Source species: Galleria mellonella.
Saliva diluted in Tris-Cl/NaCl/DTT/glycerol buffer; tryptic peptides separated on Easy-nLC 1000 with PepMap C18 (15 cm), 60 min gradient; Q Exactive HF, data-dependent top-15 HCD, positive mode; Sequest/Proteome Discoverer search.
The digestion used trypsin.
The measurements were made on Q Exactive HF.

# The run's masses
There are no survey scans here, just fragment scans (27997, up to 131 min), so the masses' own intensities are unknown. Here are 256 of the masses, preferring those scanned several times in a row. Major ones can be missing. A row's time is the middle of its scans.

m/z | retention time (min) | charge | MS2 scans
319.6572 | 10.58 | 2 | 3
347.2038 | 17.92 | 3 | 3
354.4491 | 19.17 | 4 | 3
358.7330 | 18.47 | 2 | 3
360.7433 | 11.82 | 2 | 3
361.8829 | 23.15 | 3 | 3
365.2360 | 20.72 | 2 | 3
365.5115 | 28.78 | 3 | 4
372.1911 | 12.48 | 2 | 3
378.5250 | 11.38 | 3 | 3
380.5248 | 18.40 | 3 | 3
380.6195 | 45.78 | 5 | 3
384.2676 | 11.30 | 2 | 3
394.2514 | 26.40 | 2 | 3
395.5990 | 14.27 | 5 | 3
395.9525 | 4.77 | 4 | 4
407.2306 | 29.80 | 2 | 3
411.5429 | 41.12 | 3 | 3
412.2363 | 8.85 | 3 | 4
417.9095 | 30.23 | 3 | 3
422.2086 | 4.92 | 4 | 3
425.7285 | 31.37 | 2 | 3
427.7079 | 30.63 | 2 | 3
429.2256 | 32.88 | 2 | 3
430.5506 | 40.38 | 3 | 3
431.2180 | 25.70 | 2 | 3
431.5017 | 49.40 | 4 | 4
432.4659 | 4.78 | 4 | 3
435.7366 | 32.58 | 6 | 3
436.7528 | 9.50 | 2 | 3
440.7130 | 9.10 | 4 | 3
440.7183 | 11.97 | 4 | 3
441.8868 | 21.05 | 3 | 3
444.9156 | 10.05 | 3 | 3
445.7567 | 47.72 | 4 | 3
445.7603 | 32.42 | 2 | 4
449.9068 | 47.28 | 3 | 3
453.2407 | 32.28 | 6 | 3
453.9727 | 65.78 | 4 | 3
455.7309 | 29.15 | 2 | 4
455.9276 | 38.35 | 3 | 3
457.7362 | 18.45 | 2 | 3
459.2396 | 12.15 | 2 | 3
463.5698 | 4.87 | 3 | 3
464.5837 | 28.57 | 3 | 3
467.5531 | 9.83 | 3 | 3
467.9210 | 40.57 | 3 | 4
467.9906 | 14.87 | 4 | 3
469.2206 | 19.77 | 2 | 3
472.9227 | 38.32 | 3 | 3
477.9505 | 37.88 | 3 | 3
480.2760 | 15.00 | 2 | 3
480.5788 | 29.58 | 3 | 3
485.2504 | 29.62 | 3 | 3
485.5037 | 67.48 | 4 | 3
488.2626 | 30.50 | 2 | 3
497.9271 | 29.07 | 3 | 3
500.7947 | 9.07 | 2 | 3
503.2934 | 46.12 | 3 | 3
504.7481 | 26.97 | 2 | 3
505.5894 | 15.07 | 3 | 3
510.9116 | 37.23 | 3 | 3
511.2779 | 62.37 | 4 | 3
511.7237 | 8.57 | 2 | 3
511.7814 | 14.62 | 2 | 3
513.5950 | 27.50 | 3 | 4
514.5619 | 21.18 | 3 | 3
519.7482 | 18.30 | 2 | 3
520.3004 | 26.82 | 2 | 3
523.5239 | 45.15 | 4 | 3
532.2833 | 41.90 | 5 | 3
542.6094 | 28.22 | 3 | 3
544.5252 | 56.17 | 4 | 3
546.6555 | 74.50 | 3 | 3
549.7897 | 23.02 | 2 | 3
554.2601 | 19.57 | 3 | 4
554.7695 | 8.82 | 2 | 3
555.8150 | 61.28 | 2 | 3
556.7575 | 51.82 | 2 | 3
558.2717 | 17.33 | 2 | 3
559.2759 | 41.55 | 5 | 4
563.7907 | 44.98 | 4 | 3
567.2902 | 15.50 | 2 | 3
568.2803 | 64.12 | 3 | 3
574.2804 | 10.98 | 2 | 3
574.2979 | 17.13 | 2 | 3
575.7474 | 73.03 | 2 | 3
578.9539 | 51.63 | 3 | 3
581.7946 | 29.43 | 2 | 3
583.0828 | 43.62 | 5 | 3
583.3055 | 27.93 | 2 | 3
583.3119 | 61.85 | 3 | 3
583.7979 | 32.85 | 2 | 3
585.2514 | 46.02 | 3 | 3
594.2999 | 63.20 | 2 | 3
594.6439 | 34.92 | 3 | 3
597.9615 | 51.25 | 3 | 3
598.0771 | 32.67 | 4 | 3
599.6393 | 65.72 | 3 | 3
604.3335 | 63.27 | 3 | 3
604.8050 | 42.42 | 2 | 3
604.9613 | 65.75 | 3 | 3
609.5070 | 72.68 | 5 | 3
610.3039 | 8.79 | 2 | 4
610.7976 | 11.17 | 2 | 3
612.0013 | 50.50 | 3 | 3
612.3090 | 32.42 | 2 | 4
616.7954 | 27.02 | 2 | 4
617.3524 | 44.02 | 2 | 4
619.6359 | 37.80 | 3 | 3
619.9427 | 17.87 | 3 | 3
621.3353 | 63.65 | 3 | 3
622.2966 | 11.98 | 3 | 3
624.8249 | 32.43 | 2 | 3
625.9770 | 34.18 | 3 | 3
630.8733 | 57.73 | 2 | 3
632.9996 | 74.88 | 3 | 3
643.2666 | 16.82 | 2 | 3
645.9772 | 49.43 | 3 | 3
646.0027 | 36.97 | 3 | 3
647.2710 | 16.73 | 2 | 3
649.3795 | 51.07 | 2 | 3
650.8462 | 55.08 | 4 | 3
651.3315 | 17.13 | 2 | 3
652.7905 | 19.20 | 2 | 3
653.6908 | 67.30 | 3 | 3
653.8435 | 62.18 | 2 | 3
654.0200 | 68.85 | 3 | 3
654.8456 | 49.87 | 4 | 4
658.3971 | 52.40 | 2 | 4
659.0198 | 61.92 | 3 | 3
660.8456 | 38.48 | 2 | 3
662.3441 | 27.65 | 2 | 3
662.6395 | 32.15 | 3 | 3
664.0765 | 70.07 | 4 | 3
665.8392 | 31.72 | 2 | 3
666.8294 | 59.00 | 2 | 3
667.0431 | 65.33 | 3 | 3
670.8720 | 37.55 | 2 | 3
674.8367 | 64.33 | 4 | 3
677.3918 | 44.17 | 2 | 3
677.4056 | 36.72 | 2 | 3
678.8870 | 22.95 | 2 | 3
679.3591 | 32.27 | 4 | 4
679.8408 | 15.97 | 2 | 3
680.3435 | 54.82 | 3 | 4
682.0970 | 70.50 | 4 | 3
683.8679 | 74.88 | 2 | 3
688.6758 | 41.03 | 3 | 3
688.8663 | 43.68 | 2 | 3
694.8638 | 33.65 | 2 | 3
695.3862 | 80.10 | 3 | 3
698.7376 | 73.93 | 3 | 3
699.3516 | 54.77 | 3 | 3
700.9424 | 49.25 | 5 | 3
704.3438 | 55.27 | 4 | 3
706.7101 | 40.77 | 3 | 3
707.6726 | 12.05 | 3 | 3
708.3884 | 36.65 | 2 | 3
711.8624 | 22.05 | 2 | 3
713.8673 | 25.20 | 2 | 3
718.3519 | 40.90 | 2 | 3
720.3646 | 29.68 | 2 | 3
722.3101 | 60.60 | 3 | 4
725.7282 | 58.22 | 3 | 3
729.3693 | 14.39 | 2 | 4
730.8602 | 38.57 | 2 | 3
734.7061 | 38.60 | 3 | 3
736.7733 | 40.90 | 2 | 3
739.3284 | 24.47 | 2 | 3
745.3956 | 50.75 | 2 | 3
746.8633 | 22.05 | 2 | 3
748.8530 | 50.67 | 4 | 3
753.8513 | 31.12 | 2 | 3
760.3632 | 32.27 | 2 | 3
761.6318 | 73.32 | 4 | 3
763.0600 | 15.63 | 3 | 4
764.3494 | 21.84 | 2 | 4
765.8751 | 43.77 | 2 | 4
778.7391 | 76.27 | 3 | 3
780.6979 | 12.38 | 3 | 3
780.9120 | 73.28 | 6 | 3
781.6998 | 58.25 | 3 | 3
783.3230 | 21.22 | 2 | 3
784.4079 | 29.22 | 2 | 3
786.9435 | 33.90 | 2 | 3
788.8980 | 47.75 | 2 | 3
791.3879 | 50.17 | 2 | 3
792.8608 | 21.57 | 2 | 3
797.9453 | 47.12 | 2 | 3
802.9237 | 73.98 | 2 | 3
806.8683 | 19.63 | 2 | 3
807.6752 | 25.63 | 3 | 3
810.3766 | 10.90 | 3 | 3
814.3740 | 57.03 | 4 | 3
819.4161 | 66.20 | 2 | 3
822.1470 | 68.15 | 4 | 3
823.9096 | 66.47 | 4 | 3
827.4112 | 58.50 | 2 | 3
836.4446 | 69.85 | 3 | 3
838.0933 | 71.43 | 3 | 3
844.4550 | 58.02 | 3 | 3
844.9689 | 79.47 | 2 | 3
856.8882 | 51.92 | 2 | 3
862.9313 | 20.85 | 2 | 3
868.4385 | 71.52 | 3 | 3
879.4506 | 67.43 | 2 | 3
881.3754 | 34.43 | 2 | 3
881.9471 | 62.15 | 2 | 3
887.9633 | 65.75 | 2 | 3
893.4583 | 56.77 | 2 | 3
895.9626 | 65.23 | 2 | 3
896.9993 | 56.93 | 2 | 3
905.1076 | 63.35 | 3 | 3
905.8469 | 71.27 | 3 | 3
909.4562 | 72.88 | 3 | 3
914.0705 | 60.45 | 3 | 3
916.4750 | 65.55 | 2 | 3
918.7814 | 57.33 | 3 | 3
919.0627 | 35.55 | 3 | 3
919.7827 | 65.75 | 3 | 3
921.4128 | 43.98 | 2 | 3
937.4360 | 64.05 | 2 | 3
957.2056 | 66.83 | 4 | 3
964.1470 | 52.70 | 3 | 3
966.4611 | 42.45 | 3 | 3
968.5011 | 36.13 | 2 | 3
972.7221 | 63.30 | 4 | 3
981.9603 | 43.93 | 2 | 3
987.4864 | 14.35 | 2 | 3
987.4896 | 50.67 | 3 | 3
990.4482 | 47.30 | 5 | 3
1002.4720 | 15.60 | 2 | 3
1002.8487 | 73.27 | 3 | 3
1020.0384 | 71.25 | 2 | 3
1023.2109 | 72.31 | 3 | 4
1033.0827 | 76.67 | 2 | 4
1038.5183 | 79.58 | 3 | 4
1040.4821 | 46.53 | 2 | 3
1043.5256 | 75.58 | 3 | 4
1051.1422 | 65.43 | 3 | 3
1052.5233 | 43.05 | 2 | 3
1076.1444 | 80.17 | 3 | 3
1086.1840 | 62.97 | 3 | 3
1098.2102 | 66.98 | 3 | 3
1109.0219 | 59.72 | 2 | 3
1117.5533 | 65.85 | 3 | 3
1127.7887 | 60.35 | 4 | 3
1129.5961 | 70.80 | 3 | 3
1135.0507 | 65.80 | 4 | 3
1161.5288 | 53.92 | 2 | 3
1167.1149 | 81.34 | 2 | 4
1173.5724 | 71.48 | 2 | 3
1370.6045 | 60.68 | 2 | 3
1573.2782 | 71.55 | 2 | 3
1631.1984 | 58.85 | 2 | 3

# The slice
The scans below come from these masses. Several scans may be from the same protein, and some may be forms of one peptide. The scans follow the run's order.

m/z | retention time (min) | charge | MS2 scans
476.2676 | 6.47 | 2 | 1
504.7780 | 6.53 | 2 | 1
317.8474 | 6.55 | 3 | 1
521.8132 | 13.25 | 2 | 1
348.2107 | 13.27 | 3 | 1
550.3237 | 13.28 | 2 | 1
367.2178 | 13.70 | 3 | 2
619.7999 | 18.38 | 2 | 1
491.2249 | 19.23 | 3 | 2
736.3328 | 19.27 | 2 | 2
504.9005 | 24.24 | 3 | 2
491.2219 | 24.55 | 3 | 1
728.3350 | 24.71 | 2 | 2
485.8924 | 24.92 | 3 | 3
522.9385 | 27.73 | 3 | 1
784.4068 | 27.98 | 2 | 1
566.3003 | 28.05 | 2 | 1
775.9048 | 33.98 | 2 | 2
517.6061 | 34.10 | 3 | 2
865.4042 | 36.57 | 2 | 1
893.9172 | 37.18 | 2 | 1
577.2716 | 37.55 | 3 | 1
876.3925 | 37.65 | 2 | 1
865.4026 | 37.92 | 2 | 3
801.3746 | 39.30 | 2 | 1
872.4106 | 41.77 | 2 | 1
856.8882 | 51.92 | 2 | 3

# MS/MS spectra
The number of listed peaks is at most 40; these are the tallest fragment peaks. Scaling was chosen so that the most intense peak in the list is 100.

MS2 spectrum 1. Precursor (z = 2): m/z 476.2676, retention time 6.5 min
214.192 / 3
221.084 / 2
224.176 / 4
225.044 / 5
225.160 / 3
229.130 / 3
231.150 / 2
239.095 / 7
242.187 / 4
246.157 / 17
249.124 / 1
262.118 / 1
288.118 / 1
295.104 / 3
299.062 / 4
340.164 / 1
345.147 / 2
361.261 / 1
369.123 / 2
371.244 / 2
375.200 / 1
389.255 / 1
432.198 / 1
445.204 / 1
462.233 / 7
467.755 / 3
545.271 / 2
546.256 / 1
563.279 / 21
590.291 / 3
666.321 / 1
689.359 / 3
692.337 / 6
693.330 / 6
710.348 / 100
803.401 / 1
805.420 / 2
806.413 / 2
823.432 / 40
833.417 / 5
Labelled peaks:
246.157 → y2 +AR
375.200 → y3 +E
462.233 → y4 +S
563.279 → y5 +T
710.348 → y6 +F
823.432 → y7 +I
242.187 → b2 +KI
389.255 → b3 +F
229.130 → y2-NH3
445.204 → y4-NH3
545.271 → y5-H2O
546.256 → y5-NH3
692.337 → y6-H2O
805.420 → y7-H2O
806.413 → y7-NH3
224.176 → b2-H2O
225.160 → b2-NH3
371.244 → b3-H2O
214.192 → a2
361.261 → a3
467.755 → precursor-NH3^2
249.124 → internal FT
288.118 → internal SEA
Leading candidate: KIFTSEAR
Confidence in the match: 0.99

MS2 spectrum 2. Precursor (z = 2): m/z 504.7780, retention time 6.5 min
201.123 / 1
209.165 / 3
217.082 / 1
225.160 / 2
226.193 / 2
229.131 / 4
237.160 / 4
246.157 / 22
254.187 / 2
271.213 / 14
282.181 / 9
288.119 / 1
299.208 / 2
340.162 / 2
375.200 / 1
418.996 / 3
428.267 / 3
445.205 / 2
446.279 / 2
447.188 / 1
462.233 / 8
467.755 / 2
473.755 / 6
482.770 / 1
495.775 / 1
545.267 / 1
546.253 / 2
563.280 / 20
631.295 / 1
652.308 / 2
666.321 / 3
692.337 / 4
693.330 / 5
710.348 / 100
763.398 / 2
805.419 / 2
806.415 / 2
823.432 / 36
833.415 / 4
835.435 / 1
Relative to scan 1, this peptide measures about 57.02 Da heavier. Recurring here: scan 1's y2, y3, y4, y5, y6 and y7. Moved by the same mass: scan 1's b2 to 299.208, b3 to 446.279.
Labelled peaks:
246.157 → y2 +AR
375.200 → y3 +E
462.233 → y4 +S
563.280 → y5 +T
710.348 → y6 +F
823.432 → y7 +I
299.208 → b2 +[+57.0215]-KI
446.279 → b3 +F
763.398 → b6 +TSE
229.131 → y2-NH3
445.205 → y4-NH3
545.267 → y5-H2O
546.253 → y5-NH3
692.337 → y6-H2O
805.419 → y7-H2O
282.181 → b2-NH3
428.267 → b3-H2O
271.213 → a2
495.775 → precursor-H2O^2
217.082 → internal SE
288.119 → internal SEA
Leading candidate: [+57.0215]-KIFTSEAR
Confidence in the match: 0.60
Other contenders: K[+57.0215]IFTSEAR (0.30)
Positional isomers that this scan does not fully resolve.

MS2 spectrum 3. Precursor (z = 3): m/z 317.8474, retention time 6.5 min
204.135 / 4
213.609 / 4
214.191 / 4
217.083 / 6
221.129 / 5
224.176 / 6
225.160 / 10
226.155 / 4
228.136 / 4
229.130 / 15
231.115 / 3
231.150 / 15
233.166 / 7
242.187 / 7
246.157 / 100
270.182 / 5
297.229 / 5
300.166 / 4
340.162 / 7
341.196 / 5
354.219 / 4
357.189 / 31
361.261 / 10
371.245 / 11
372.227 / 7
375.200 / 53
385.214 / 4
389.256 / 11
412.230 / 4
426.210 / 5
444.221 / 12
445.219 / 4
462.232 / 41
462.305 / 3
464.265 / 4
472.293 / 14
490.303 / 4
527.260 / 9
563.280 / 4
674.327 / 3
The same neutral mass as scan 1, at another charge and at about the same time. The peaks in common include that scan's b2, b3, y2, y3, y4 and y5.
Labelled peaks:
246.157 → y2 +AR
375.200 → y3 +E
462.232 → y4 +S
563.280 → y5 +T
242.187 → b2 +KI
389.256 → b3 +F
490.303 → b4 +T
229.130 → y2-NH3
357.189 → y3-H2O
444.221 → y4-H2O
224.176 → b2-H2O
225.160 → b2-NH3
371.245 → b3-H2O
372.227 → b3-NH3
472.293 → b4-H2O
214.191 → a2
361.261 → a3
462.305 → a4
217.083 → internal SE
Leading candidate: KIFTSEAR
Confidence in the match: 0.99

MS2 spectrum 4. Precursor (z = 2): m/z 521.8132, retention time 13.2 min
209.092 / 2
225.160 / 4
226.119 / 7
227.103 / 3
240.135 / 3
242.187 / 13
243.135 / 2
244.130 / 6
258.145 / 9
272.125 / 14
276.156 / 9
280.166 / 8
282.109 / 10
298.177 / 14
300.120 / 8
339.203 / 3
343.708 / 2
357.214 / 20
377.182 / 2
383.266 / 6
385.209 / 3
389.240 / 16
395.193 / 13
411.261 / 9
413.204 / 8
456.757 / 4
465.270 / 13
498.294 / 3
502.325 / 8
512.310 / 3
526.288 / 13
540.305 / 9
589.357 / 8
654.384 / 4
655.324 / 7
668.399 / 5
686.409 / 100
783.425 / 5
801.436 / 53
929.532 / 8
Labelled peaks:
276.156 → y2 +EK
389.240 → y3 +L
502.325 → y4 +L
589.357 → y5 +S
686.409 → y6 +P
343.708 → y6^2
801.436 → y7 +D
929.532 → y8 +K
465.270 → y8^2
242.187 → b2 +LK
357.214 → b3 +D
654.384 → b6 +PSL
258.145 → y2-H2O
668.399 → y6-H2O
783.425 → y7-H2O
456.757 → y8-NH3^2
225.160 → b2-NH3
339.203 → b3-H2O
243.135 → internal LE
244.130 → internal KD
280.166 → internal PSL-H2O
282.109 → internal DPS-H2O
298.177 → internal PSL
300.120 → internal DPS
411.261 → internal PSLL
413.204 → internal DPSL
540.305 → internal PSLLE
Leading candidate: LKDPSLLEK
Confidence in the match: 0.99

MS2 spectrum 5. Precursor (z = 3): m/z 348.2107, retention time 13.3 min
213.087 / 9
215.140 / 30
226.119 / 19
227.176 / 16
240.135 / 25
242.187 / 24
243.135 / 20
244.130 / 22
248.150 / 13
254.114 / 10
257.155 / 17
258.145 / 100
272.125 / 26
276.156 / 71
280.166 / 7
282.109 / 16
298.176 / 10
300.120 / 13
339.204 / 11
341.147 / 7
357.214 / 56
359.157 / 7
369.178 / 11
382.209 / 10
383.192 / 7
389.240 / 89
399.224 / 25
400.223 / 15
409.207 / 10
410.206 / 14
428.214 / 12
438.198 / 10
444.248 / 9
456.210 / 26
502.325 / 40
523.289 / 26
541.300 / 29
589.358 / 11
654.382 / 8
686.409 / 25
The same neutral mass as scan 4, at another charge and at about the same time. The peaks in common include that scan's b2, b3, b6, y2, y3, y4, y5 and y6.
Labelled peaks:
276.156 → y2 +EK
389.240 → y3 +L
502.325 → y4 +L
589.358 → y5 +S
686.409 → y6 +P
242.187 → b2 +LK
357.214 → b3 +D
541.300 → b5 +PS
654.382 → b6 +L
258.145 → y2-H2O
339.204 → b3-H2O
523.289 → b5-H2O
213.087 → internal DP
215.140 → internal LE-CO
227.176 → internal LL
243.135 → internal LE
244.130 → internal KD
280.166 → internal PSL-H2O
282.109 → internal DPS-H2O
298.176 → internal PSL
300.120 → internal DPS
428.214 → internal KDPS
Leading candidate: LKDPSLLEK
Confidence in the match: 0.99

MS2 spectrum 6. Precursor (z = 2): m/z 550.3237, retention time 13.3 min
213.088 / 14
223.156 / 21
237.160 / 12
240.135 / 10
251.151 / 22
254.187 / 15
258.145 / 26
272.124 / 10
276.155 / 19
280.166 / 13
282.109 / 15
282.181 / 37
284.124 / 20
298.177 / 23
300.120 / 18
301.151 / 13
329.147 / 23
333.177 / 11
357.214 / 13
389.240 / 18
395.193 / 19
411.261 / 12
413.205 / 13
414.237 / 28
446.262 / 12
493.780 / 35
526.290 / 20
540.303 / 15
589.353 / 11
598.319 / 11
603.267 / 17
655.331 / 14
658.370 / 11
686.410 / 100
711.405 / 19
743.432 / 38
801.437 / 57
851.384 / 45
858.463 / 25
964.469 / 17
Against scan 4, this peptide measures about 57.02 Da heavier. The peaks in common include that scan's y2, y3, y5, y6 and y7. Shifted by that mass, divided by the ion's charge: that scan's b3 to 414.237, b6 to 711.405, y8^2 to 493.780.
Labelled peaks:
276.155 → y2 +EK
389.240 → y3 +L
589.353 → y5 +SL
686.410 → y6 +P
801.437 → y7 +D
493.780 → y8^2 +K[+57.0215]
414.237 → b3 +LK[+57.0215]D
598.319 → b5 +PS
711.405 → b6 +L
258.145 → y2-H2O
282.181 → b2-NH3
213.088 → internal DP
280.166 → internal PSL-H2O
282.109 → internal DPS-H2O
298.177 → internal PSL
300.120 → internal DPS
301.151 → internal K[+57.0215]D
411.261 → internal PSLL
413.205 → internal DPSL
540.303 → internal PSLLE
Leading candidate: LK[+57.0215]DPSLLEK
Confidence in the match: 0.70

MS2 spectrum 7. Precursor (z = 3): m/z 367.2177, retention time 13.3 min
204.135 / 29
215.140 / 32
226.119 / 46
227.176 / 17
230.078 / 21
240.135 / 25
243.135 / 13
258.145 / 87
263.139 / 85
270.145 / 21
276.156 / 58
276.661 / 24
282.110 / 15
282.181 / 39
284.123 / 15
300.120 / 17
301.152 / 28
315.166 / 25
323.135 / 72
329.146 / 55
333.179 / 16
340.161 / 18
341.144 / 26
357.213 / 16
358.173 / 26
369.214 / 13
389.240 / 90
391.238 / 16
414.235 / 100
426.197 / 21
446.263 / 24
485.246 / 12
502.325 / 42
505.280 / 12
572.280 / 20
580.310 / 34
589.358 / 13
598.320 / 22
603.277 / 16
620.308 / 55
Labelled peaks:
276.156 → y2 +EK
389.240 → y3 +L
502.325 → y4 +L
589.358 → y5 +S
414.235 → b3 +LK[+57.0215]D
598.320 → b5 +PS
258.145 → y2-H2O
282.181 → b2-NH3
580.310 → b5-H2O
282.110 → internal DPS-H2O
300.120 → internal DPS
Leading candidate: LK[+57.0215]DPSLLEK
Confidence in the match: 0.45
Other contenders: [+57.0215]-LKDPSLLEK (0.20); LKD[+57.0215]PSLLEK (0.10)
Positional isomers that this scan does not fully resolve.

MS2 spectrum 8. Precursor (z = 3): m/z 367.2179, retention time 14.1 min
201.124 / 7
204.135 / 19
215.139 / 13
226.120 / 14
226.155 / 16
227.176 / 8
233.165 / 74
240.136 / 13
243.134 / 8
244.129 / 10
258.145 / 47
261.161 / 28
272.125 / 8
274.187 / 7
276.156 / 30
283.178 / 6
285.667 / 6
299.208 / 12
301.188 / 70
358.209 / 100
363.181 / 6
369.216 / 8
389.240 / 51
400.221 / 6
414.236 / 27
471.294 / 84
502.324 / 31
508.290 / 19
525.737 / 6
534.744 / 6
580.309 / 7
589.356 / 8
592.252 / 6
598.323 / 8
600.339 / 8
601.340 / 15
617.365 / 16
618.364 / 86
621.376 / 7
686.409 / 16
Compared with scan 4, the neutral mass is about 57.02 Da heavier. Recurring here: that scan's y2, y3, y4, y5 and y6. Shifted by that mass: that scan's b2 to 299.208, b3 to 414.236.
Labelled peaks:
276.156 → y2 +EK
389.240 → y3 +L
502.324 → y4 +L
589.356 → y5 +S
686.409 → y6 +P
299.208 → b2 +LK[+57.0215]
414.236 → b3 +D
598.323 → b5 +PS
258.145 → y2-H2O
580.309 → b5-H2O
Leading candidate: LK[+57.0215]DPSLLEK
Confidence in the match: 0.65
Other contenders: [+57.0215]-LKDPSLLEK (0.05)
Positional isomers that this scan does not fully resolve.

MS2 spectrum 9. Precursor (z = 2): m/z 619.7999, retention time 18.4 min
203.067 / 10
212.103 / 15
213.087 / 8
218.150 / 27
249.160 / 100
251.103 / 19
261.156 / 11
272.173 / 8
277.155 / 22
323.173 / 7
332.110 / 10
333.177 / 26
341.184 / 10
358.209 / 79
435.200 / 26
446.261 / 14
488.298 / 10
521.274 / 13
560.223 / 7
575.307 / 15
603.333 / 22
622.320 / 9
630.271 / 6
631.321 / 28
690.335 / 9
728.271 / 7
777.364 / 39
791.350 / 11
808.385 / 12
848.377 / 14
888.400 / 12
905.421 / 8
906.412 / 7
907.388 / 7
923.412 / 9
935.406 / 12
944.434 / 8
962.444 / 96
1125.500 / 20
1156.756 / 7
Labelled peaks:
218.150 → y2 +AK
333.177 → y3 +D
446.261 → y4 +L
575.307 → y5 +E
690.335 → y6 +D
777.364 → y7 +S
905.421 → y8 +Q
962.444 → y9 +G
1125.500 → y10 +Y
277.155 → b2 +LY
944.434 → y9-H2O
249.160 → a2
203.067 → internal SD
332.110 → internal SDE
Leading candidate: LYGQSDELDAK
Confidence in the match: 0.99

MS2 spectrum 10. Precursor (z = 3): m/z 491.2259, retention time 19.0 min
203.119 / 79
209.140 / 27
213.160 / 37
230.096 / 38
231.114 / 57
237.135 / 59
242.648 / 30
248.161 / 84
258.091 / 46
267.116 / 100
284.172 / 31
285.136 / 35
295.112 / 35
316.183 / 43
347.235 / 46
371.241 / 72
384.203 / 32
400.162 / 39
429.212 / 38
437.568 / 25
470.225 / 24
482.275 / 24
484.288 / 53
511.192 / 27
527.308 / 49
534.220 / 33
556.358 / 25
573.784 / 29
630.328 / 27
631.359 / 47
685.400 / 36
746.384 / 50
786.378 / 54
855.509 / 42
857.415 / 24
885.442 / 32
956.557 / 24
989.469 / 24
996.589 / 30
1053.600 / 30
Labelled peaks:
248.161 → y2 +TK
484.288 → y4 +HV
242.648 → y4^2
631.359 → y5 +F
316.183 → y5^2
746.384 → y6 +D
989.469 → y8 +DQ
295.112 → b2 +M[+15.9949]F
857.415 → y7-NH3
429.212 → y7-NH3^2
231.114 → b2-CH4SO
534.220 → b5-CH4SO
267.116 → a2
384.203 → internal FHV
400.162 → internal DFH
Leading candidate: M[+15.9949]FTSDQDFHVTK
Confidence in the match: 0.99

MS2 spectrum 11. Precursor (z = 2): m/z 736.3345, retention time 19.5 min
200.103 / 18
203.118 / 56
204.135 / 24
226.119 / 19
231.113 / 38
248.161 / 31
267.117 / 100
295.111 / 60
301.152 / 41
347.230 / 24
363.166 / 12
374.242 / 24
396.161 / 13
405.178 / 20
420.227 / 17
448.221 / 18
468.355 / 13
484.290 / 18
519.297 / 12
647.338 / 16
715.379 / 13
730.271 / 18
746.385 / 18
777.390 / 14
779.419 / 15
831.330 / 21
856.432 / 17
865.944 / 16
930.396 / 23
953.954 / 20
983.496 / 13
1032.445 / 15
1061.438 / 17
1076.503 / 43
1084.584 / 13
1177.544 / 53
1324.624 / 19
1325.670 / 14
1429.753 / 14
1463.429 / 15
Same neutral mass as scan 10, at another charge. Shared peaks include that scan's b2, y2, y4 and y6.
Labelled peaks:
248.161 → y2 +TK
347.230 → y3 +V
484.290 → y4 +H
746.385 → y6 +DF
1076.503 → y9 +SDQ
1177.544 → y10 +T
1324.624 → y11 +F
295.111 → b2 +M[+15.9949]F
396.161 → b3 +T
856.432 → y7-H2O
231.113 → b2-CH4SO
1061.438 → b9-CH4SO
267.117 → a2
Leading candidate: M[+15.9949]FTSDQDFHVTK
Confidence in the match: 0.99

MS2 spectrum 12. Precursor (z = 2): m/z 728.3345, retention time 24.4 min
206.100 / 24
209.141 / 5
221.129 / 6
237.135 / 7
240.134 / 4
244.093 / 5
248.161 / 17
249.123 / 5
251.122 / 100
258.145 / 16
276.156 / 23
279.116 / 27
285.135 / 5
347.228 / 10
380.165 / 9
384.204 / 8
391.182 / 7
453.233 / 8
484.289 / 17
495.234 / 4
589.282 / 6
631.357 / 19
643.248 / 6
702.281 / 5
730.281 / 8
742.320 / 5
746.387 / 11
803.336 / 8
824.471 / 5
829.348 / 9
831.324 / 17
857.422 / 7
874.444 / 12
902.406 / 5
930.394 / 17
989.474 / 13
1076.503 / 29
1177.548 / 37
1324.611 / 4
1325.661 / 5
Against scan 11, the neutral mass is about 16.00 Da lighter. Recurring here: that scan's y2, y3, y4, y6, y9, y10 and y11. Moved by the same mass: scan 11's b2 to 279.116, b3 to 380.165.
Labelled peaks:
248.161 → y2 +TK
347.228 → y3 +V
484.289 → y4 +H
631.357 → y5 +F
746.387 → y6 +D
874.444 → y7 +Q
989.474 → y8 +D
495.234 → y8^2
1076.503 → y9 +S
1177.548 → y10 +T
589.282 → y10^2
1324.611 → y11 +F
279.116 → b2 +MF
380.165 → b3 +T
857.422 → y7-NH3
251.122 → a2
209.141 → internal HV-CO
221.129 → internal FT-CO
237.135 → internal HV
244.093 → internal DQ
249.123 → internal FT
285.135 → internal FH
384.204 → internal FHV
Leading candidate: MFTSDQDFHVTK
Confidence in the match: 0.99

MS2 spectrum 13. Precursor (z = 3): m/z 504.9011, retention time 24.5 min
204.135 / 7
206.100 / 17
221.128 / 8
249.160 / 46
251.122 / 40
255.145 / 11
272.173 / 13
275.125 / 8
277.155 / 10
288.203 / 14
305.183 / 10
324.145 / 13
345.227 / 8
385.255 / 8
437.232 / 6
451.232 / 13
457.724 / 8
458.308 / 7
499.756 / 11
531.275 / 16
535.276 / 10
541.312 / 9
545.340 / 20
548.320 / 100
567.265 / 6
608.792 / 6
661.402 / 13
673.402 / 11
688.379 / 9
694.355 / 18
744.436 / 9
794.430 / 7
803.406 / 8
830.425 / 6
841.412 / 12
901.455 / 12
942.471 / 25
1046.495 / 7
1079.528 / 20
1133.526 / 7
Labelled peaks: none made
Leading candidate: no confident match

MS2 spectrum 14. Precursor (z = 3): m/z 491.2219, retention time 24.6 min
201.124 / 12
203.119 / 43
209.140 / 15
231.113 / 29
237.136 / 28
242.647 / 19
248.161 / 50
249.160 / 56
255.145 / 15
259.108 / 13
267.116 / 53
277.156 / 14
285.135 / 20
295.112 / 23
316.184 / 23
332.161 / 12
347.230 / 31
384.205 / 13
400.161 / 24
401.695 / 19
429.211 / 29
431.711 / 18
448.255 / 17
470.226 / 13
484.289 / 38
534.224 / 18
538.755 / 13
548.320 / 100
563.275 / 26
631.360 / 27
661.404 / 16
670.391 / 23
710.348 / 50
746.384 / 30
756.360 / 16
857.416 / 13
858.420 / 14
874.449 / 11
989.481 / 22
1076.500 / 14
Same neutral mass as scan 11, at another charge, but 5 min later. Recurring here: scan 11's b2, y2, y3, y4, y6 and y9.
Labelled peaks:
248.161 → y2 +TK
347.230 → y3 +V
484.289 → y4 +H
242.647 → y4^2
631.360 → y5 +F
316.184 → y5^2
746.384 → y6 +D
874.449 → y7 +Q
989.481 → y8 +D
1076.500 → y9 +S
538.755 → y9^2
295.112 → b2 +M[+15.9949]F
857.416 → y7-NH3
429.211 → y7-NH3^2
231.113 → b2-CH4SO
332.161 → b3-CH4SO
534.224 → b5-CH4SO
267.116 → a2
384.205 → internal FHV
400.161 → internal DFH
858.420 → y7-NH3 isotope
Leading candidate: M[+15.9949]FTSDQDFHVTK
Confidence in the match: 0.99

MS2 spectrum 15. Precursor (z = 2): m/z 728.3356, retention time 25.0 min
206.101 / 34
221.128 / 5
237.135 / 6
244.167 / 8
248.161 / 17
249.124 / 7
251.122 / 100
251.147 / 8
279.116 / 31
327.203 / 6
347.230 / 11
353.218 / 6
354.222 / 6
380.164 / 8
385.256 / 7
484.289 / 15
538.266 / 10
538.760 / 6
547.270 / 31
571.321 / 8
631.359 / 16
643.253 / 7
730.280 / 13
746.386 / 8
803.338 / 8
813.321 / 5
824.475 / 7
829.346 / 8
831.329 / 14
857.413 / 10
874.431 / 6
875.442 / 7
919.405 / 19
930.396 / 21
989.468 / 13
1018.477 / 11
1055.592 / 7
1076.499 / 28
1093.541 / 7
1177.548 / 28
The same precursor as scan 12. The peaks in common include that scan's y2, y3, y4, y5, y6, y8, y9 and y10.
Labelled peaks:
248.161 → y2 +TK
347.230 → y3 +V
484.289 → y4 +H
631.359 → y5 +F
746.386 → y6 +D
989.468 → y8 +DQ
1076.499 → y9 +S
538.760 → y9^2
1177.548 → y10 +T
279.116 → b2 +MF
380.164 → b3 +T
857.413 → y7-NH3
251.122 → a2
221.128 → internal FT-CO
237.135 → internal HV
249.124 → internal FT
Leading candidate: MFTSDQDFHVTK
Confidence in the match: 0.99

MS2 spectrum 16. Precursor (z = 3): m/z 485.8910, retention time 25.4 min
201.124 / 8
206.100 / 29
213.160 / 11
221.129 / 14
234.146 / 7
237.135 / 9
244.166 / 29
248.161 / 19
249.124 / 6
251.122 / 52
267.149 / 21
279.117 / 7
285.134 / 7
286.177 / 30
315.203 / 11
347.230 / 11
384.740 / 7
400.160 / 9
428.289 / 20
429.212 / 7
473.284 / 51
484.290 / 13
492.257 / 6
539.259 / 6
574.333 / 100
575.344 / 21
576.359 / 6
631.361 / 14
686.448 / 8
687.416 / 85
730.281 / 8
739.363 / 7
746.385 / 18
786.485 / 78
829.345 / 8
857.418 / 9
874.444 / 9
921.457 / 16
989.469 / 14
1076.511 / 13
Same neutral mass as scan 12, in a different charge state. Recurring here: scan 12's y2, y3, y4, y5, y6, y7, y8 and y9.
Labelled peaks:
248.161 → y2 +TK
347.230 → y3 +V
484.290 → y4 +H
631.361 → y5 +F
746.385 → y6 +D
874.444 → y7 +Q
989.469 → y8 +D
1076.511 → y9 +S
279.117 → b2 +MF
857.418 → y7-NH3
429.212 → y7-NH3^2
251.122 → a2
400.160 → internal DFH
Leading candidate: MFTSDQDFHVTK
Confidence in the match: 0.99

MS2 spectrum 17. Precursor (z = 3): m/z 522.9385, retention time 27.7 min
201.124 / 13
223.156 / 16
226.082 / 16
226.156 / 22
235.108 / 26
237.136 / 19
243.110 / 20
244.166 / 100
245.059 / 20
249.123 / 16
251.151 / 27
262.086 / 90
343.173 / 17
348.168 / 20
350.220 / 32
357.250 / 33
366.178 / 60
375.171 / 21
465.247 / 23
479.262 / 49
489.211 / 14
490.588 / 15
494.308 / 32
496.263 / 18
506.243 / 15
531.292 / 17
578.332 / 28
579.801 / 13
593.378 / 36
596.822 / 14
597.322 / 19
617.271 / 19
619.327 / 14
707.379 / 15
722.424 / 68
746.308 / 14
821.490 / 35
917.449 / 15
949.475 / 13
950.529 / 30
Labelled peaks:
244.166 → y2 +PK
357.250 → y3 +L
494.308 → y4 +H
593.378 → y5 +V
722.424 → y6 +E
821.490 → y7 +V
950.529 → y8 +E
596.822 → y10^2 +NQ
262.086 → b2 +NM[+15.9949]
375.171 → b3 +I
489.211 → b4 +N
617.271 → b5 +Q
746.308 → b6 +E
226.156 → y2-H2O
531.292 → y9-NH3^2
245.059 → b2-NH3
223.156 → internal HL-CO
237.136 → internal VH
243.110 → internal NQ
251.151 → internal HL
348.168 → internal EVH-H2O
350.220 → internal VHL
366.178 → internal EVH
465.247 → internal VEVH
479.262 → internal EVHL
597.322 → y10^2 isotope
Leading candidate: NM[+15.9949]INQEVEVHLPK
Confidence in the match: 0.99

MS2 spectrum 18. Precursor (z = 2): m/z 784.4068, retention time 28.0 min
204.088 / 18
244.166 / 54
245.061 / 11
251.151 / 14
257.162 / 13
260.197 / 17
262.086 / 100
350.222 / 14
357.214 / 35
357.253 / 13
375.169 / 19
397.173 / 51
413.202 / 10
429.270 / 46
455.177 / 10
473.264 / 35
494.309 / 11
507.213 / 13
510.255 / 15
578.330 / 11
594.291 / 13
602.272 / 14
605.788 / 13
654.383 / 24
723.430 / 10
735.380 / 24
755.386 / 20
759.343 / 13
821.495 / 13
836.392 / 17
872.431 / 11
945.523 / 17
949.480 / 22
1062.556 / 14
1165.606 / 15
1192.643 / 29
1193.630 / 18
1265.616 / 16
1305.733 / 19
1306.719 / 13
Labelled peaks:
244.166 → y2 +PK
357.253 → y3 +L
494.309 → y4 +H
821.495 → y7 +VEV
1192.643 → y10 +NQE
1305.733 → y11 +I
262.086 → b2 +NM[+15.9949]
375.169 → b3 +I
605.788 → b10^2
245.061 → b2-NH3
350.222 → internal VHL
Leading candidate: NM[+15.9949]INQEVEVHLPK selected as M+1
Confidence in the match: 0.99

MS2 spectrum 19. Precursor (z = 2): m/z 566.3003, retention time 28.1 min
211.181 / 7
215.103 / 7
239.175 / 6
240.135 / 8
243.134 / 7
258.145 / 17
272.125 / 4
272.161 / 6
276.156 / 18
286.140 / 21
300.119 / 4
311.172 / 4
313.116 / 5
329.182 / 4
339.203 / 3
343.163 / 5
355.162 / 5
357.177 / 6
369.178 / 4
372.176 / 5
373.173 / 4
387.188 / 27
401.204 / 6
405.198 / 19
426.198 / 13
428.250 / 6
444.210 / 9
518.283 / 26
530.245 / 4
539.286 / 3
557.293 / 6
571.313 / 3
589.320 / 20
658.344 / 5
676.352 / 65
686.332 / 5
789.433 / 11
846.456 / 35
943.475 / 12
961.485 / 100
Labelled peaks:
276.156 → y2 +EK
405.198 → y3 +E
518.283 → y4 +L
589.320 → y5 +A
676.352 → y6 +S
789.433 → y7 +L
846.456 → y8 +G
961.485 → y9 +D
286.140 → b3 +AVD
343.163 → b4 +G
387.188 → y3-H2O
571.313 → y5-H2O
658.344 → y6-H2O
943.475 → y9-H2O
258.145 → a3
557.293 → precursor-H2O^2
215.103 → internal VD
243.134 → internal LE
272.125 → internal VDG
272.161 → internal LSA
329.182 → internal GLSA
372.176 → internal LEE
373.173 → internal DGLS
401.204 → internal SALE
Leading candidate: AVDGLSALEEK
Confidence in the match: 0.99

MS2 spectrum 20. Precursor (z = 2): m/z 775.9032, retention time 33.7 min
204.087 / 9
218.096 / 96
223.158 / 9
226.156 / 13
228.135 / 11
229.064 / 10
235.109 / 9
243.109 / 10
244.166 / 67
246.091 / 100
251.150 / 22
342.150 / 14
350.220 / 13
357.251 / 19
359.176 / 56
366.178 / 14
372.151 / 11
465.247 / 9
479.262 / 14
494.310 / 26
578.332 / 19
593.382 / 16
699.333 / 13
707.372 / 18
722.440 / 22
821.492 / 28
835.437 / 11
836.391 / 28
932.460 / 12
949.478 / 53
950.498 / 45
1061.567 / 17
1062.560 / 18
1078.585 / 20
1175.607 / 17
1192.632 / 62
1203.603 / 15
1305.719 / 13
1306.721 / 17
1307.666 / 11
Against scan 17, the neutral mass is about 16.00 Da lighter. The peaks in common include that scan's y2, y3, y4, y5 and y7. Shifted by that mass: that scan's b2 to 246.091, b3 to 359.176.
Labelled peaks:
244.166 → y2 +PK
357.251 → y3 +L
494.310 → y4 +H
593.382 → y5 +V
821.492 → y7 +VE
1078.585 → y9 +QE
1192.632 → y10 +N
1305.719 → y11 +I
246.091 → b2 +NM
359.176 → b3 +I
226.156 → y2-H2O
1061.567 → y9-NH3
1175.607 → y10-NH3
229.064 → b2-NH3
342.150 → b3-NH3
218.096 → a2
223.158 → internal HL-CO
228.135 → internal IN
243.109 → internal NQ
251.150 → internal HL
350.220 → internal VHL
366.178 → internal EVH
372.151 → internal NQE
465.247 → internal VEVH
479.262 → internal EVHL
1306.721 → y11 isotope
Leading candidate: NMINQEVEVHLPK
Confidence in the match: 0.99

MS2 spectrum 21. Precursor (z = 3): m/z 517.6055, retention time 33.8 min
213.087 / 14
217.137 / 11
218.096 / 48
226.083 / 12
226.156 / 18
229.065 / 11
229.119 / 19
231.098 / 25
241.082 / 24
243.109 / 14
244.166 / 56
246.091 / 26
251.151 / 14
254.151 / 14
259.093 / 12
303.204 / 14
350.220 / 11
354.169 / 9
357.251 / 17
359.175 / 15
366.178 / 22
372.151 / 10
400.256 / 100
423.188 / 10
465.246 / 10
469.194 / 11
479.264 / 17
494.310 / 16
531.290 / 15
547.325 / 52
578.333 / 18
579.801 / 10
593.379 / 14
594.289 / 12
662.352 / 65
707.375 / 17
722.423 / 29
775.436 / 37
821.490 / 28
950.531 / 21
Same neutral mass as scan 20, at another charge and at about the same time. Shared peaks include that scan's b2, b3, y2, y3, y4, y5 and y7.
Labelled peaks:
244.166 → y2 +PK
357.251 → y3 +L
494.310 → y4 +H
593.379 → y5 +V
722.423 → y6 +E
821.490 → y7 +V
950.531 → y8 +E
246.091 → b2 +NM
359.175 → b3 +I
226.156 → y2-H2O
531.290 → y9-NH3^2
229.065 → b2-NH3
218.096 → a2
350.220 → internal VHL
366.178 → internal EVH
372.151 → internal NQE
465.246 → internal VEVH
479.264 → internal EVHL
Leading candidate: NMINQEVEVHLPK
Confidence in the match: 0.99

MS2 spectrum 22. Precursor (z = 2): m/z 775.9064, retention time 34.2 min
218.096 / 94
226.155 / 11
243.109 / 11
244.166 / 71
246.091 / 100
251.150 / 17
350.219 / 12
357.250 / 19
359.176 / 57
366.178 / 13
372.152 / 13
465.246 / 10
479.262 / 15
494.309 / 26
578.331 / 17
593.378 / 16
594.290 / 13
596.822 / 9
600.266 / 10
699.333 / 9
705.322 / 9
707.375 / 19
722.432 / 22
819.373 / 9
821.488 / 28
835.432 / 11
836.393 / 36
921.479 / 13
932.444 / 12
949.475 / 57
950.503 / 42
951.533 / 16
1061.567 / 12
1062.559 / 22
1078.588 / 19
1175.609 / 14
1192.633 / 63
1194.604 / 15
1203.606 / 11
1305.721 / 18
The same neutral mass as scan 21, at another charge and at about the same time. Shared peaks include that scan's b2, b3, y2, y3, y4, y5 and y7.
Labelled peaks:
244.166 → y2 +PK
357.250 → y3 +L
494.309 → y4 +H
593.378 → y5 +V
821.488 → y7 +VE
1078.588 → y9 +QE
1192.633 → y10 +N
596.822 → y10^2
1305.721 → y11 +I
246.091 → b2 +NM
359.176 → b3 +I
226.155 → y2-H2O
1061.567 → y9-NH3
1175.609 → y10-NH3
218.096 → a2
243.109 → internal NQ
251.150 → internal HL
350.219 → internal VHL
366.178 → internal EVH
372.152 → internal NQE
465.246 → internal VEVH
479.262 → internal EVHL
Leading candidate: NMINQEVEVHLPK
Confidence in the match: 0.99

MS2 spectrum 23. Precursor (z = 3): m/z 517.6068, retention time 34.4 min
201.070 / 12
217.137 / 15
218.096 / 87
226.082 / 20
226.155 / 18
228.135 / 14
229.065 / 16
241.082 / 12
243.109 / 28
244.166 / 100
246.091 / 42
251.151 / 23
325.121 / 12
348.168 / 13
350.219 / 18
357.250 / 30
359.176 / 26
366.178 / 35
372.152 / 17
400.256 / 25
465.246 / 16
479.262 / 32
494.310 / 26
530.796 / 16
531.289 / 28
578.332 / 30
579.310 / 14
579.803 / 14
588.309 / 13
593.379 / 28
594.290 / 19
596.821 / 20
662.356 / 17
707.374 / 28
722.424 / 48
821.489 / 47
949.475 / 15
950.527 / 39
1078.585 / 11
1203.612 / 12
Same neutral mass as scan 22, at another charge and at about the same time. The peaks in common include that scan's b3, y2, y3, y4, y5, y7, y9 and y10^2.
Labelled peaks:
244.166 → y2 +PK
357.250 → y3 +L
494.310 → y4 +H
593.379 → y5 +V
722.424 → y6 +E
821.489 → y7 +V
950.527 → y8 +E
1078.585 → y9 +Q
596.821 → y10^2 +N
246.091 → b2 +NM
359.176 → b3 +I
226.155 → y2-H2O
530.796 → y9-H2O^2
531.289 → y9-NH3^2
588.309 → y10-NH3^2
229.065 → b2-NH3
218.096 → a2
228.135 → internal IN
243.109 → internal NQ
251.151 → internal HL
348.168 → internal EVH-H2O
350.219 → internal VHL
366.178 → internal EVH
372.152 → internal NQE
465.246 → internal VEVH
479.262 → internal EVHL
Leading candidate: NMINQEVEVHLPK
Confidence in the match: 0.99

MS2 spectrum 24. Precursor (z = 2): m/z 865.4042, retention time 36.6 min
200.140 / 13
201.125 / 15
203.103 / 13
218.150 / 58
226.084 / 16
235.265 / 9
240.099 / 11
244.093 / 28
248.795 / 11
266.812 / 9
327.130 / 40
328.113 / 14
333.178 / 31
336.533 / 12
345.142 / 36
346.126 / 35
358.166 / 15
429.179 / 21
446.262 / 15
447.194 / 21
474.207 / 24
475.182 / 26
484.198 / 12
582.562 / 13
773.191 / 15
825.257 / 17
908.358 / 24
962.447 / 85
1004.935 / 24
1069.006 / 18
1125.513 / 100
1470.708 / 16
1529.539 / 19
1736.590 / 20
Compared with scan 9, this peptide measures about 491.21 Da heavier. Shared peaks include that scan's y2, y3, y4, y9 and y10.
Labelled peaks:
218.150 → y2 +AK
333.178 → y3 +D
446.262 → y4 +L
962.447 → y9
1125.513 → y10 +Y
244.093 → b2 +QD
345.142 → b3 +T
200.140 → y2-H2O
201.125 → y2-NH3
226.084 → b2-H2O
327.130 → b3-H2O
328.113 → b3-NH3
475.182 → b4-NH3
Leading candidate: QDTFLYGQSDELDAK
Confidence in the match: 0.99

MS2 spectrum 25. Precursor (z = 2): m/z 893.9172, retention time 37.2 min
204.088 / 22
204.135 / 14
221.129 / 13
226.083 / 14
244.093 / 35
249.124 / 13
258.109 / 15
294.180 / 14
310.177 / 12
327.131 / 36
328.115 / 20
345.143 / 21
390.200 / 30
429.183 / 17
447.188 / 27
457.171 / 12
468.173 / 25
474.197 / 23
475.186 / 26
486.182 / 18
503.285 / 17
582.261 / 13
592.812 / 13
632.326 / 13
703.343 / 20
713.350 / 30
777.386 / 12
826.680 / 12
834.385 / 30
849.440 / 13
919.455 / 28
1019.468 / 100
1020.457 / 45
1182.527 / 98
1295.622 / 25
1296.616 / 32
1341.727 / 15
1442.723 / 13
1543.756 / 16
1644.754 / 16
Relative to scan 24, the neutral mass is about 57.03 Da heavier. Recurring here: scan 24's b2 and b3. Moved by the same mass: scan 24's y3 to 390.200, y4 to 503.285, y9 to 1019.468, y10 to 1182.527.
Labelled peaks:
204.135 → y1 +K[+57.0215]
390.200 → y3 +DA
503.285 → y4 +L
632.326 → y5 +E
834.385 → y7 +SD
1019.468 → y9 +GQ
1182.527 → y10 +Y
1295.622 → y11 +L
1543.756 → y13 +TF
244.093 → b2 +QD
345.143 → b3 +T
226.083 → b2-H2O
327.131 → b3-H2O
328.115 → b3-NH3
474.197 → b4-H2O
475.186 → b4-NH3
221.129 → internal TF-CO
249.124 → internal TF
1296.616 → y11 isotope
Leading candidate: QDTFLYGQSDELDAK[+57.0215]
Confidence in the match: 0.60
Other contenders: QDTFLYGQSDELD[+57.0215]AK (0.10)
Positional isomers that this scan does not fully resolve.

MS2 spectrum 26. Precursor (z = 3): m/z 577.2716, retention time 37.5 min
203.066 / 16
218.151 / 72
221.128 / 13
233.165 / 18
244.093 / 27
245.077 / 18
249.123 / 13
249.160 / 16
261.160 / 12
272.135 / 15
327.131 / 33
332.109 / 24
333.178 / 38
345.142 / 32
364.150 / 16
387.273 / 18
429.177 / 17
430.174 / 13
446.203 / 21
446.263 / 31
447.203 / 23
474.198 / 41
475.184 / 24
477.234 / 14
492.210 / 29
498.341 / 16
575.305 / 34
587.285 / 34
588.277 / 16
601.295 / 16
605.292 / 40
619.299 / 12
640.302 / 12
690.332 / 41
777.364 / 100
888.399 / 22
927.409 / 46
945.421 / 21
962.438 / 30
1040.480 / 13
The same neutral mass as scan 24, at another charge. Recurring here: scan 24's b2, b3, y2, y3, y4 and y9.
Labelled peaks:
218.151 → y2 +AK
333.178 → y3 +D
446.263 → y4 +L
575.305 → y5 +E
690.332 → y6 +D
777.364 → y7 +S
962.438 → y9 +GQ
244.093 → b2 +QD
345.142 → b3 +T
492.210 → b4 +F
605.292 → b5 +L
1040.480 → b9
888.399 → y8-NH3
945.421 → y9-NH3
327.131 → b3-H2O
474.198 → b4-H2O
475.184 → b4-NH3
587.285 → b5-H2O
203.066 → internal SD
221.128 → internal TF-CO
233.165 → internal FL-CO
245.077 → internal DE
249.123 → internal TF
261.160 → internal FL
332.109 → internal SDE
364.150 → internal DTF
477.234 → internal DTFL
Leading candidate: QDTFLYGQSDELDAK
Confidence in the match: 0.99

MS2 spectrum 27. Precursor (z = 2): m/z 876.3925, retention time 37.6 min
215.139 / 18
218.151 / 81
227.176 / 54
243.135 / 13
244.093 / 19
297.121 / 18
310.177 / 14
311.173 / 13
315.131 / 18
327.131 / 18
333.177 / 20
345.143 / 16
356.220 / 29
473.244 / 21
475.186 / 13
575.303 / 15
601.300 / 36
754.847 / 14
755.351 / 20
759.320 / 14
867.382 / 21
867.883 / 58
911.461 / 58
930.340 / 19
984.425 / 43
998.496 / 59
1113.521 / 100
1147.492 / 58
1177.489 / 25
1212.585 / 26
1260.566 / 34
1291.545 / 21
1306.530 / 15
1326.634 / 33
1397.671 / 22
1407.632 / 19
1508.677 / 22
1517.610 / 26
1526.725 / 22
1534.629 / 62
Against scan 24, this peptide measures about 21.98 Da heavier. Recurring here: that scan's b2, b3, y2 and y3. Shifted by that mass: that scan's y9 to 984.425, y10 to 1147.492.
Labelled peaks:
218.151 → y2 +AK
333.177 → y3 +D
575.303 → y5 +EL
984.425 → y9
1147.492 → y10 +Y
1260.566 → y11 +L
1407.632 → y12 +F
1508.677 → y13 +T
754.847 → y13^2
244.093 → b2 +QD
345.143 → b3 +T
1177.489 → b10
1306.530 → b11 +E
1534.629 → b13 +LD
327.131 → b3-H2O
475.186 → b4-NH3
1517.610 → b13-NH3
867.382 → precursor-H2O^2
867.883 → precursor-NH3^2
215.139 → internal EL-CO
243.135 → internal EL
755.351 → y13^2 isotope
Leading candidate: QDTFLYGQSDELDAK plus a sodium ion in place of a proton (+21.982 Da), site not determined
Confidence in the match: 0.90

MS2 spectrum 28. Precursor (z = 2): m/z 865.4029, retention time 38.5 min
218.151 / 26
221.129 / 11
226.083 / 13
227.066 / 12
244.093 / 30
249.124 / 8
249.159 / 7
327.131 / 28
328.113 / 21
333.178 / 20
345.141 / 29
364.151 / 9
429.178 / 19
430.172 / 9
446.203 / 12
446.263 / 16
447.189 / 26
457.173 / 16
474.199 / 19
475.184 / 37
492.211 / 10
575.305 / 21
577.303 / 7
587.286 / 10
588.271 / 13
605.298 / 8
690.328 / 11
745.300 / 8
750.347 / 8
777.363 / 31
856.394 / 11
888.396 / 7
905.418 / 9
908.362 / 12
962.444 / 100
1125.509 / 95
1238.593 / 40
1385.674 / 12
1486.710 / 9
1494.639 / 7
Same neutral mass as scan 26, in a different charge state. Recurring here: scan 26's b5, y2, y3, y4, y5, y6, y7 and y9.
Labelled peaks:
218.151 → y2 +AK
333.178 → y3 +D
446.263 → y4 +L
575.305 → y5 +E
690.328 → y6 +D
777.363 → y7 +S
905.418 → y8 +Q
962.444 → y9 +G
1125.509 → y10 +Y
1238.593 → y11 +L
1385.674 → y12 +F
1486.710 → y13 +T
244.093 → b2 +QD
345.141 → b3 +T
492.211 → b4 +F
605.298 → b5 +L
888.396 → y8-NH3
226.083 → b2-H2O
227.066 → b2-NH3
327.131 → b3-H2O
328.113 → b3-NH3
474.199 → b4-H2O
475.184 → b4-NH3
587.286 → b5-H2O
588.271 → b5-NH3
750.347 → b6-H2O
1494.639 → b13-H2O
577.303 → a5
856.394 → precursor-H2O^2
221.129 → internal TF-CO
249.124 → internal TF
364.151 → internal DTF
Leading candidate: QDTFLYGQSDELDAK
Confidence in the match: 0.99

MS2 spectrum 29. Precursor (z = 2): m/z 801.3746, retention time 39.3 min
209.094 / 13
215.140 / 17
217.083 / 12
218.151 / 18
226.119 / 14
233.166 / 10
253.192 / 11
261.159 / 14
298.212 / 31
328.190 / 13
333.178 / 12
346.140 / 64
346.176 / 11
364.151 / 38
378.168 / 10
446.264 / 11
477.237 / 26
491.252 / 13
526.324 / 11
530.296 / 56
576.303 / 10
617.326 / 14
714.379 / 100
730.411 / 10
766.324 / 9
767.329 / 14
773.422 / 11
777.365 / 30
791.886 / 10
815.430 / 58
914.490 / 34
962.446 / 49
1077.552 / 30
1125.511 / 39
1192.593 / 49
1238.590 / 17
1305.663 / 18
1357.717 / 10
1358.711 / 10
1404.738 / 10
Relative to scan 28, the neutral mass is about 128.06 Da lighter. Recurring here: scan 28's y2, y3, y4, y7, y9, y10 and y11. Shifted by that mass: scan 28's b3 to 217.083 (b2 here), b4 to 364.151 (b3 here), b5 to 477.237 (b4 here).
Labelled peaks:
218.151 → y2 +AK
333.178 → y3 +D
446.264 → y4 +L
777.365 → y7 +SDE
962.446 → y9 +GQ
1125.511 → y10 +Y
1238.590 → y11 +L
217.083 → b2 +DT
364.151 → b3 +F
477.237 → b4 +L
346.140 → b3-H2O
Leading candidate: DTFLYGQSDELDAK
Confidence in the match: 0.99

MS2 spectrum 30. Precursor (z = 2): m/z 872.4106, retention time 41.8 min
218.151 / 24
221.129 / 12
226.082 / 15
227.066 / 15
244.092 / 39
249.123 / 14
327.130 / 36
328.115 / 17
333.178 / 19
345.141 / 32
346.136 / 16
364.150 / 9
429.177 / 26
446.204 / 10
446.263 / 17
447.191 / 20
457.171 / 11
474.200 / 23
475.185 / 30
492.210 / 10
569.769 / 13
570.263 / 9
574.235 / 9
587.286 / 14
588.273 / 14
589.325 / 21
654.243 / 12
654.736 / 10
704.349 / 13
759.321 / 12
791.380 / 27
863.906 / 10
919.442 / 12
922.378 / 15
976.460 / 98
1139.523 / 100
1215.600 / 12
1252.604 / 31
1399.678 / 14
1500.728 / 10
Relative to scan 24, this peptide measures about 14.01 Da heavier. Recurring here: that scan's b2, b3, y2, y3 and y4. Moved by the same mass: that scan's y9 to 976.460, y10 to 1139.523.
Labelled peaks:
218.151 → y2 +AK
333.178 → y3 +D
446.263 → y4 +L
589.325 → y5 +E[+14.0157]
704.349 → y6 +D
791.380 → y7 +S
919.442 → y8 +Q
976.460 → y9 +G
1139.523 → y10 +Y
570.263 → y10^2
1252.604 → y11 +L
1399.678 → y12 +F
1500.728 → y13 +T
244.092 → b2 +QD
345.141 → b3 +T
492.210 → b4 +F
226.082 → b2-H2O
227.066 → b2-NH3
327.130 → b3-H2O
328.115 → b3-NH3
474.200 → b4-H2O
475.185 → b4-NH3
587.286 → b5-H2O
588.273 → b5-NH3
221.129 → internal TF-CO
249.123 → internal TF
364.150 → internal DTF
Leading candidate: QDTFLYGQSDE[+14.0157]LDAK
Confidence in the match: 0.85

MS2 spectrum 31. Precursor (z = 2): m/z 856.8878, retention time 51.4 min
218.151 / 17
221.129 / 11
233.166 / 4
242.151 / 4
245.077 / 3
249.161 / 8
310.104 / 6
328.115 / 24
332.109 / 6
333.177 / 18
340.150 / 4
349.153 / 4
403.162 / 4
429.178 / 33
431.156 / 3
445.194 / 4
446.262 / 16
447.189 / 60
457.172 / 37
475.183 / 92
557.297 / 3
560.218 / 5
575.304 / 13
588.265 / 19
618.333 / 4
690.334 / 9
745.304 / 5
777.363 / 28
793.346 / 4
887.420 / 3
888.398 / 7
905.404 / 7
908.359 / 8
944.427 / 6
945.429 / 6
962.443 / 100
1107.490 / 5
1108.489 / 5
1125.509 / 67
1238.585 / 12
Against scan 28, this peptide measures about 17.03 Da lighter. Shared peaks include scan 28's y3, y4, y5, y6, y7, y9, y10 and y11. Shifted by that mass: that scan's b3 to 328.115, b4 to 475.183, b5 to 588.265.
Labelled peaks:
218.151 → y2 +AK
333.177 → y3 +D
446.262 → y4 +L
575.304 → y5 +E
690.334 → y6 +D
777.363 → y7 +S
962.443 → y9 +GQ
1125.509 → y10 +Y
1238.585 → y11 +L
328.115 → b3 +[-17.0265]-QDT
475.183 → b4 +F
588.265 → b5 +L
557.297 → y5-H2O
887.420 → y8-H2O
888.398 → y8-NH3
944.427 → y9-H2O
1107.490 → y10-H2O
1108.489 → y10-NH3
310.104 → b3-H2O
457.172 → b4-H2O
447.189 → a4
245.077 → internal DE
332.109 → internal SDE
349.153 → internal YGQ
445.194 → internal SDEL
945.429 → y9-H2O isotope
Leading candidate: [-17.0265]-QDTFLYGQSDELDAK
Confidence in the match: 0.99

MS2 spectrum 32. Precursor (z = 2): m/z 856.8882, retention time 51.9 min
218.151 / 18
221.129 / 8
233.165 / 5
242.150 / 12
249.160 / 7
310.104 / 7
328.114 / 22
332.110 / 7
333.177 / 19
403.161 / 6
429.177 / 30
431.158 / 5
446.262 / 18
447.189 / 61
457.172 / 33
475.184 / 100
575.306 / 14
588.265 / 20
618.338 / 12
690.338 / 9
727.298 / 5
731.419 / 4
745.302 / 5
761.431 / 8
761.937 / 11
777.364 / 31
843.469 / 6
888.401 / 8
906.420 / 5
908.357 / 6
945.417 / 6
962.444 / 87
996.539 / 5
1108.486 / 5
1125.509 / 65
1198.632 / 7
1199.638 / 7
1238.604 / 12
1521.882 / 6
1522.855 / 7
Same precursor as scan 31. Recurring here: that scan's y3, y4, y5, y6, y7, y9, y10 and y11.
Labelled peaks:
218.151 → y2 +AK
333.177 → y3 +D
446.262 → y4 +L
575.306 → y5 +E
690.338 → y6 +D
777.364 → y7 +S
962.444 → y9 +GQ
1125.509 → y10 +Y
1238.604 → y11 +L
328.114 → b3 +[-17.0265]-QDT
475.184 → b4 +F
588.265 → b5 +L
888.401 → y8-NH3
945.417 → y9-NH3
1108.486 → y10-NH3
310.104 → b3-H2O
457.172 → b4-H2O
447.189 → a4
332.110 → internal SDE
Leading candidate: [-17.0265]-QDTFLYGQSDELDAK
Confidence in the match: 0.99

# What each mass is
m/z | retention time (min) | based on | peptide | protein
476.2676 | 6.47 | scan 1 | KIFTSEAR | Alaserpin isoform X7 (A0A6J1WD23)
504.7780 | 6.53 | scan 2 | [+57.0215]-KIFTSEAR (site uncertain) | Alaserpin isoform X7 (A0A6J1WD23)
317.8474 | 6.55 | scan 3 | KIFTSEAR | Alaserpin isoform X7 (A0A6J1WD23)
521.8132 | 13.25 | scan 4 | LKDPSLLEK | Alaserpin isoform X7 (A0A6J1WD23)
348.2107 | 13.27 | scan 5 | LKDPSLLEK | Alaserpin isoform X7 (A0A6J1WD23)
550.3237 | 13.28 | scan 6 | LK[+57.0215]DPSLLEK (uncertain) | Alaserpin isoform X7 (A0A6J1WD23), if the peptide is right
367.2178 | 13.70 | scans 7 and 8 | LK[+57.0215]DPSLLEK (uncertain) | Alaserpin isoform X7 (A0A6J1WD23), if the peptide is right
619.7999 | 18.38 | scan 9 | LYGQSDELDAK | Alaserpin isoform X7 (A0A6J1WD23)
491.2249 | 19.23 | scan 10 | M[+15.9949]FTSDQDFHVTK | Alaserpin isoform X7 (A0A6J1WD23)
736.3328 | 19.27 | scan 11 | M[+15.9949]FTSDQDFHVTK | Alaserpin isoform X7 (A0A6J1WD23)
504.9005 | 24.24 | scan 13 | unassigned | -
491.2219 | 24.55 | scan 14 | M[+15.9949]FTSDQDFHVTK | Alaserpin isoform X7 (A0A6J1WD23)
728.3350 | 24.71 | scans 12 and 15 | MFTSDQDFHVTK | Alaserpin isoform X7 (A0A6J1WD23)
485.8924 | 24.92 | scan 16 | MFTSDQDFHVTK | Alaserpin isoform X7 (A0A6J1WD23)
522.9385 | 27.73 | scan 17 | NM[+15.9949]INQEVEVHLPK | Alaserpin isoform X7 (A0A6J1WD23)
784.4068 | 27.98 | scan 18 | NM[+15.9949]INQEVEVHLPK selected as M+1 | Alaserpin isoform X7 (A0A6J1WD23)
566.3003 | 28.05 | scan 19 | AVDGLSALEEK | Alaserpin isoform X7 (A0A6J1WD23)
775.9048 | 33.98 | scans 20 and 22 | NMINQEVEVHLPK | Alaserpin isoform X7 (A0A6J1WD23)
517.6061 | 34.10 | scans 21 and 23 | NMINQEVEVHLPK | Alaserpin isoform X7 (A0A6J1WD23)
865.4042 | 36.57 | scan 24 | QDTFLYGQSDELDAK | Alaserpin isoform X7 (A0A6J1WD23)
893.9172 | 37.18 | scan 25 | QDTFLYGQSDELDAK[+57.0215] (uncertain) | Alaserpin isoform X7 (A0A6J1WD23), if the peptide is right
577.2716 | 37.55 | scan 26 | QDTFLYGQSDELDAK | Alaserpin isoform X7 (A0A6J1WD23)
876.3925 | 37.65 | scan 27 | QDTFLYGQSDELDAK plus a sodium ion in place of a proton (+21.982 Da), site not determined | Alaserpin isoform X7 (A0A6J1WD23)
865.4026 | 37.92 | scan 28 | QDTFLYGQSDELDAK | Alaserpin isoform X7 (A0A6J1WD23)
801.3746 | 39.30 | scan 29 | DTFLYGQSDELDAK | Alaserpin isoform X7 (A0A6J1WD23)
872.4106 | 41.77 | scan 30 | QDTFLYGQSDE[+14.0157]LDAK | Alaserpin isoform X7 (A0A6J1WD23)
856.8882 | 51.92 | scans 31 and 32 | [-17.0265]-QDTFLYGQSDELDAK | Alaserpin isoform X7 (A0A6J1WD23)

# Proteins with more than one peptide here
- Scans 1, 2, 3, 4, 5, 9, 10, 11, 12, 14, 15, 16, 17, 18, 19, 20, 21, 22, 23, 24, 26, 27, 28, 29, 30, 31 and 32: 8 peptides of Alaserpin isoform X7 (LOC113511617, A0A6J1WD23). These scans cover residues 199-210, 222-236, 256-275, 279-291 and 311-318 of its 396 residues. Scans 6, 7, 8 and 25 may belong here too.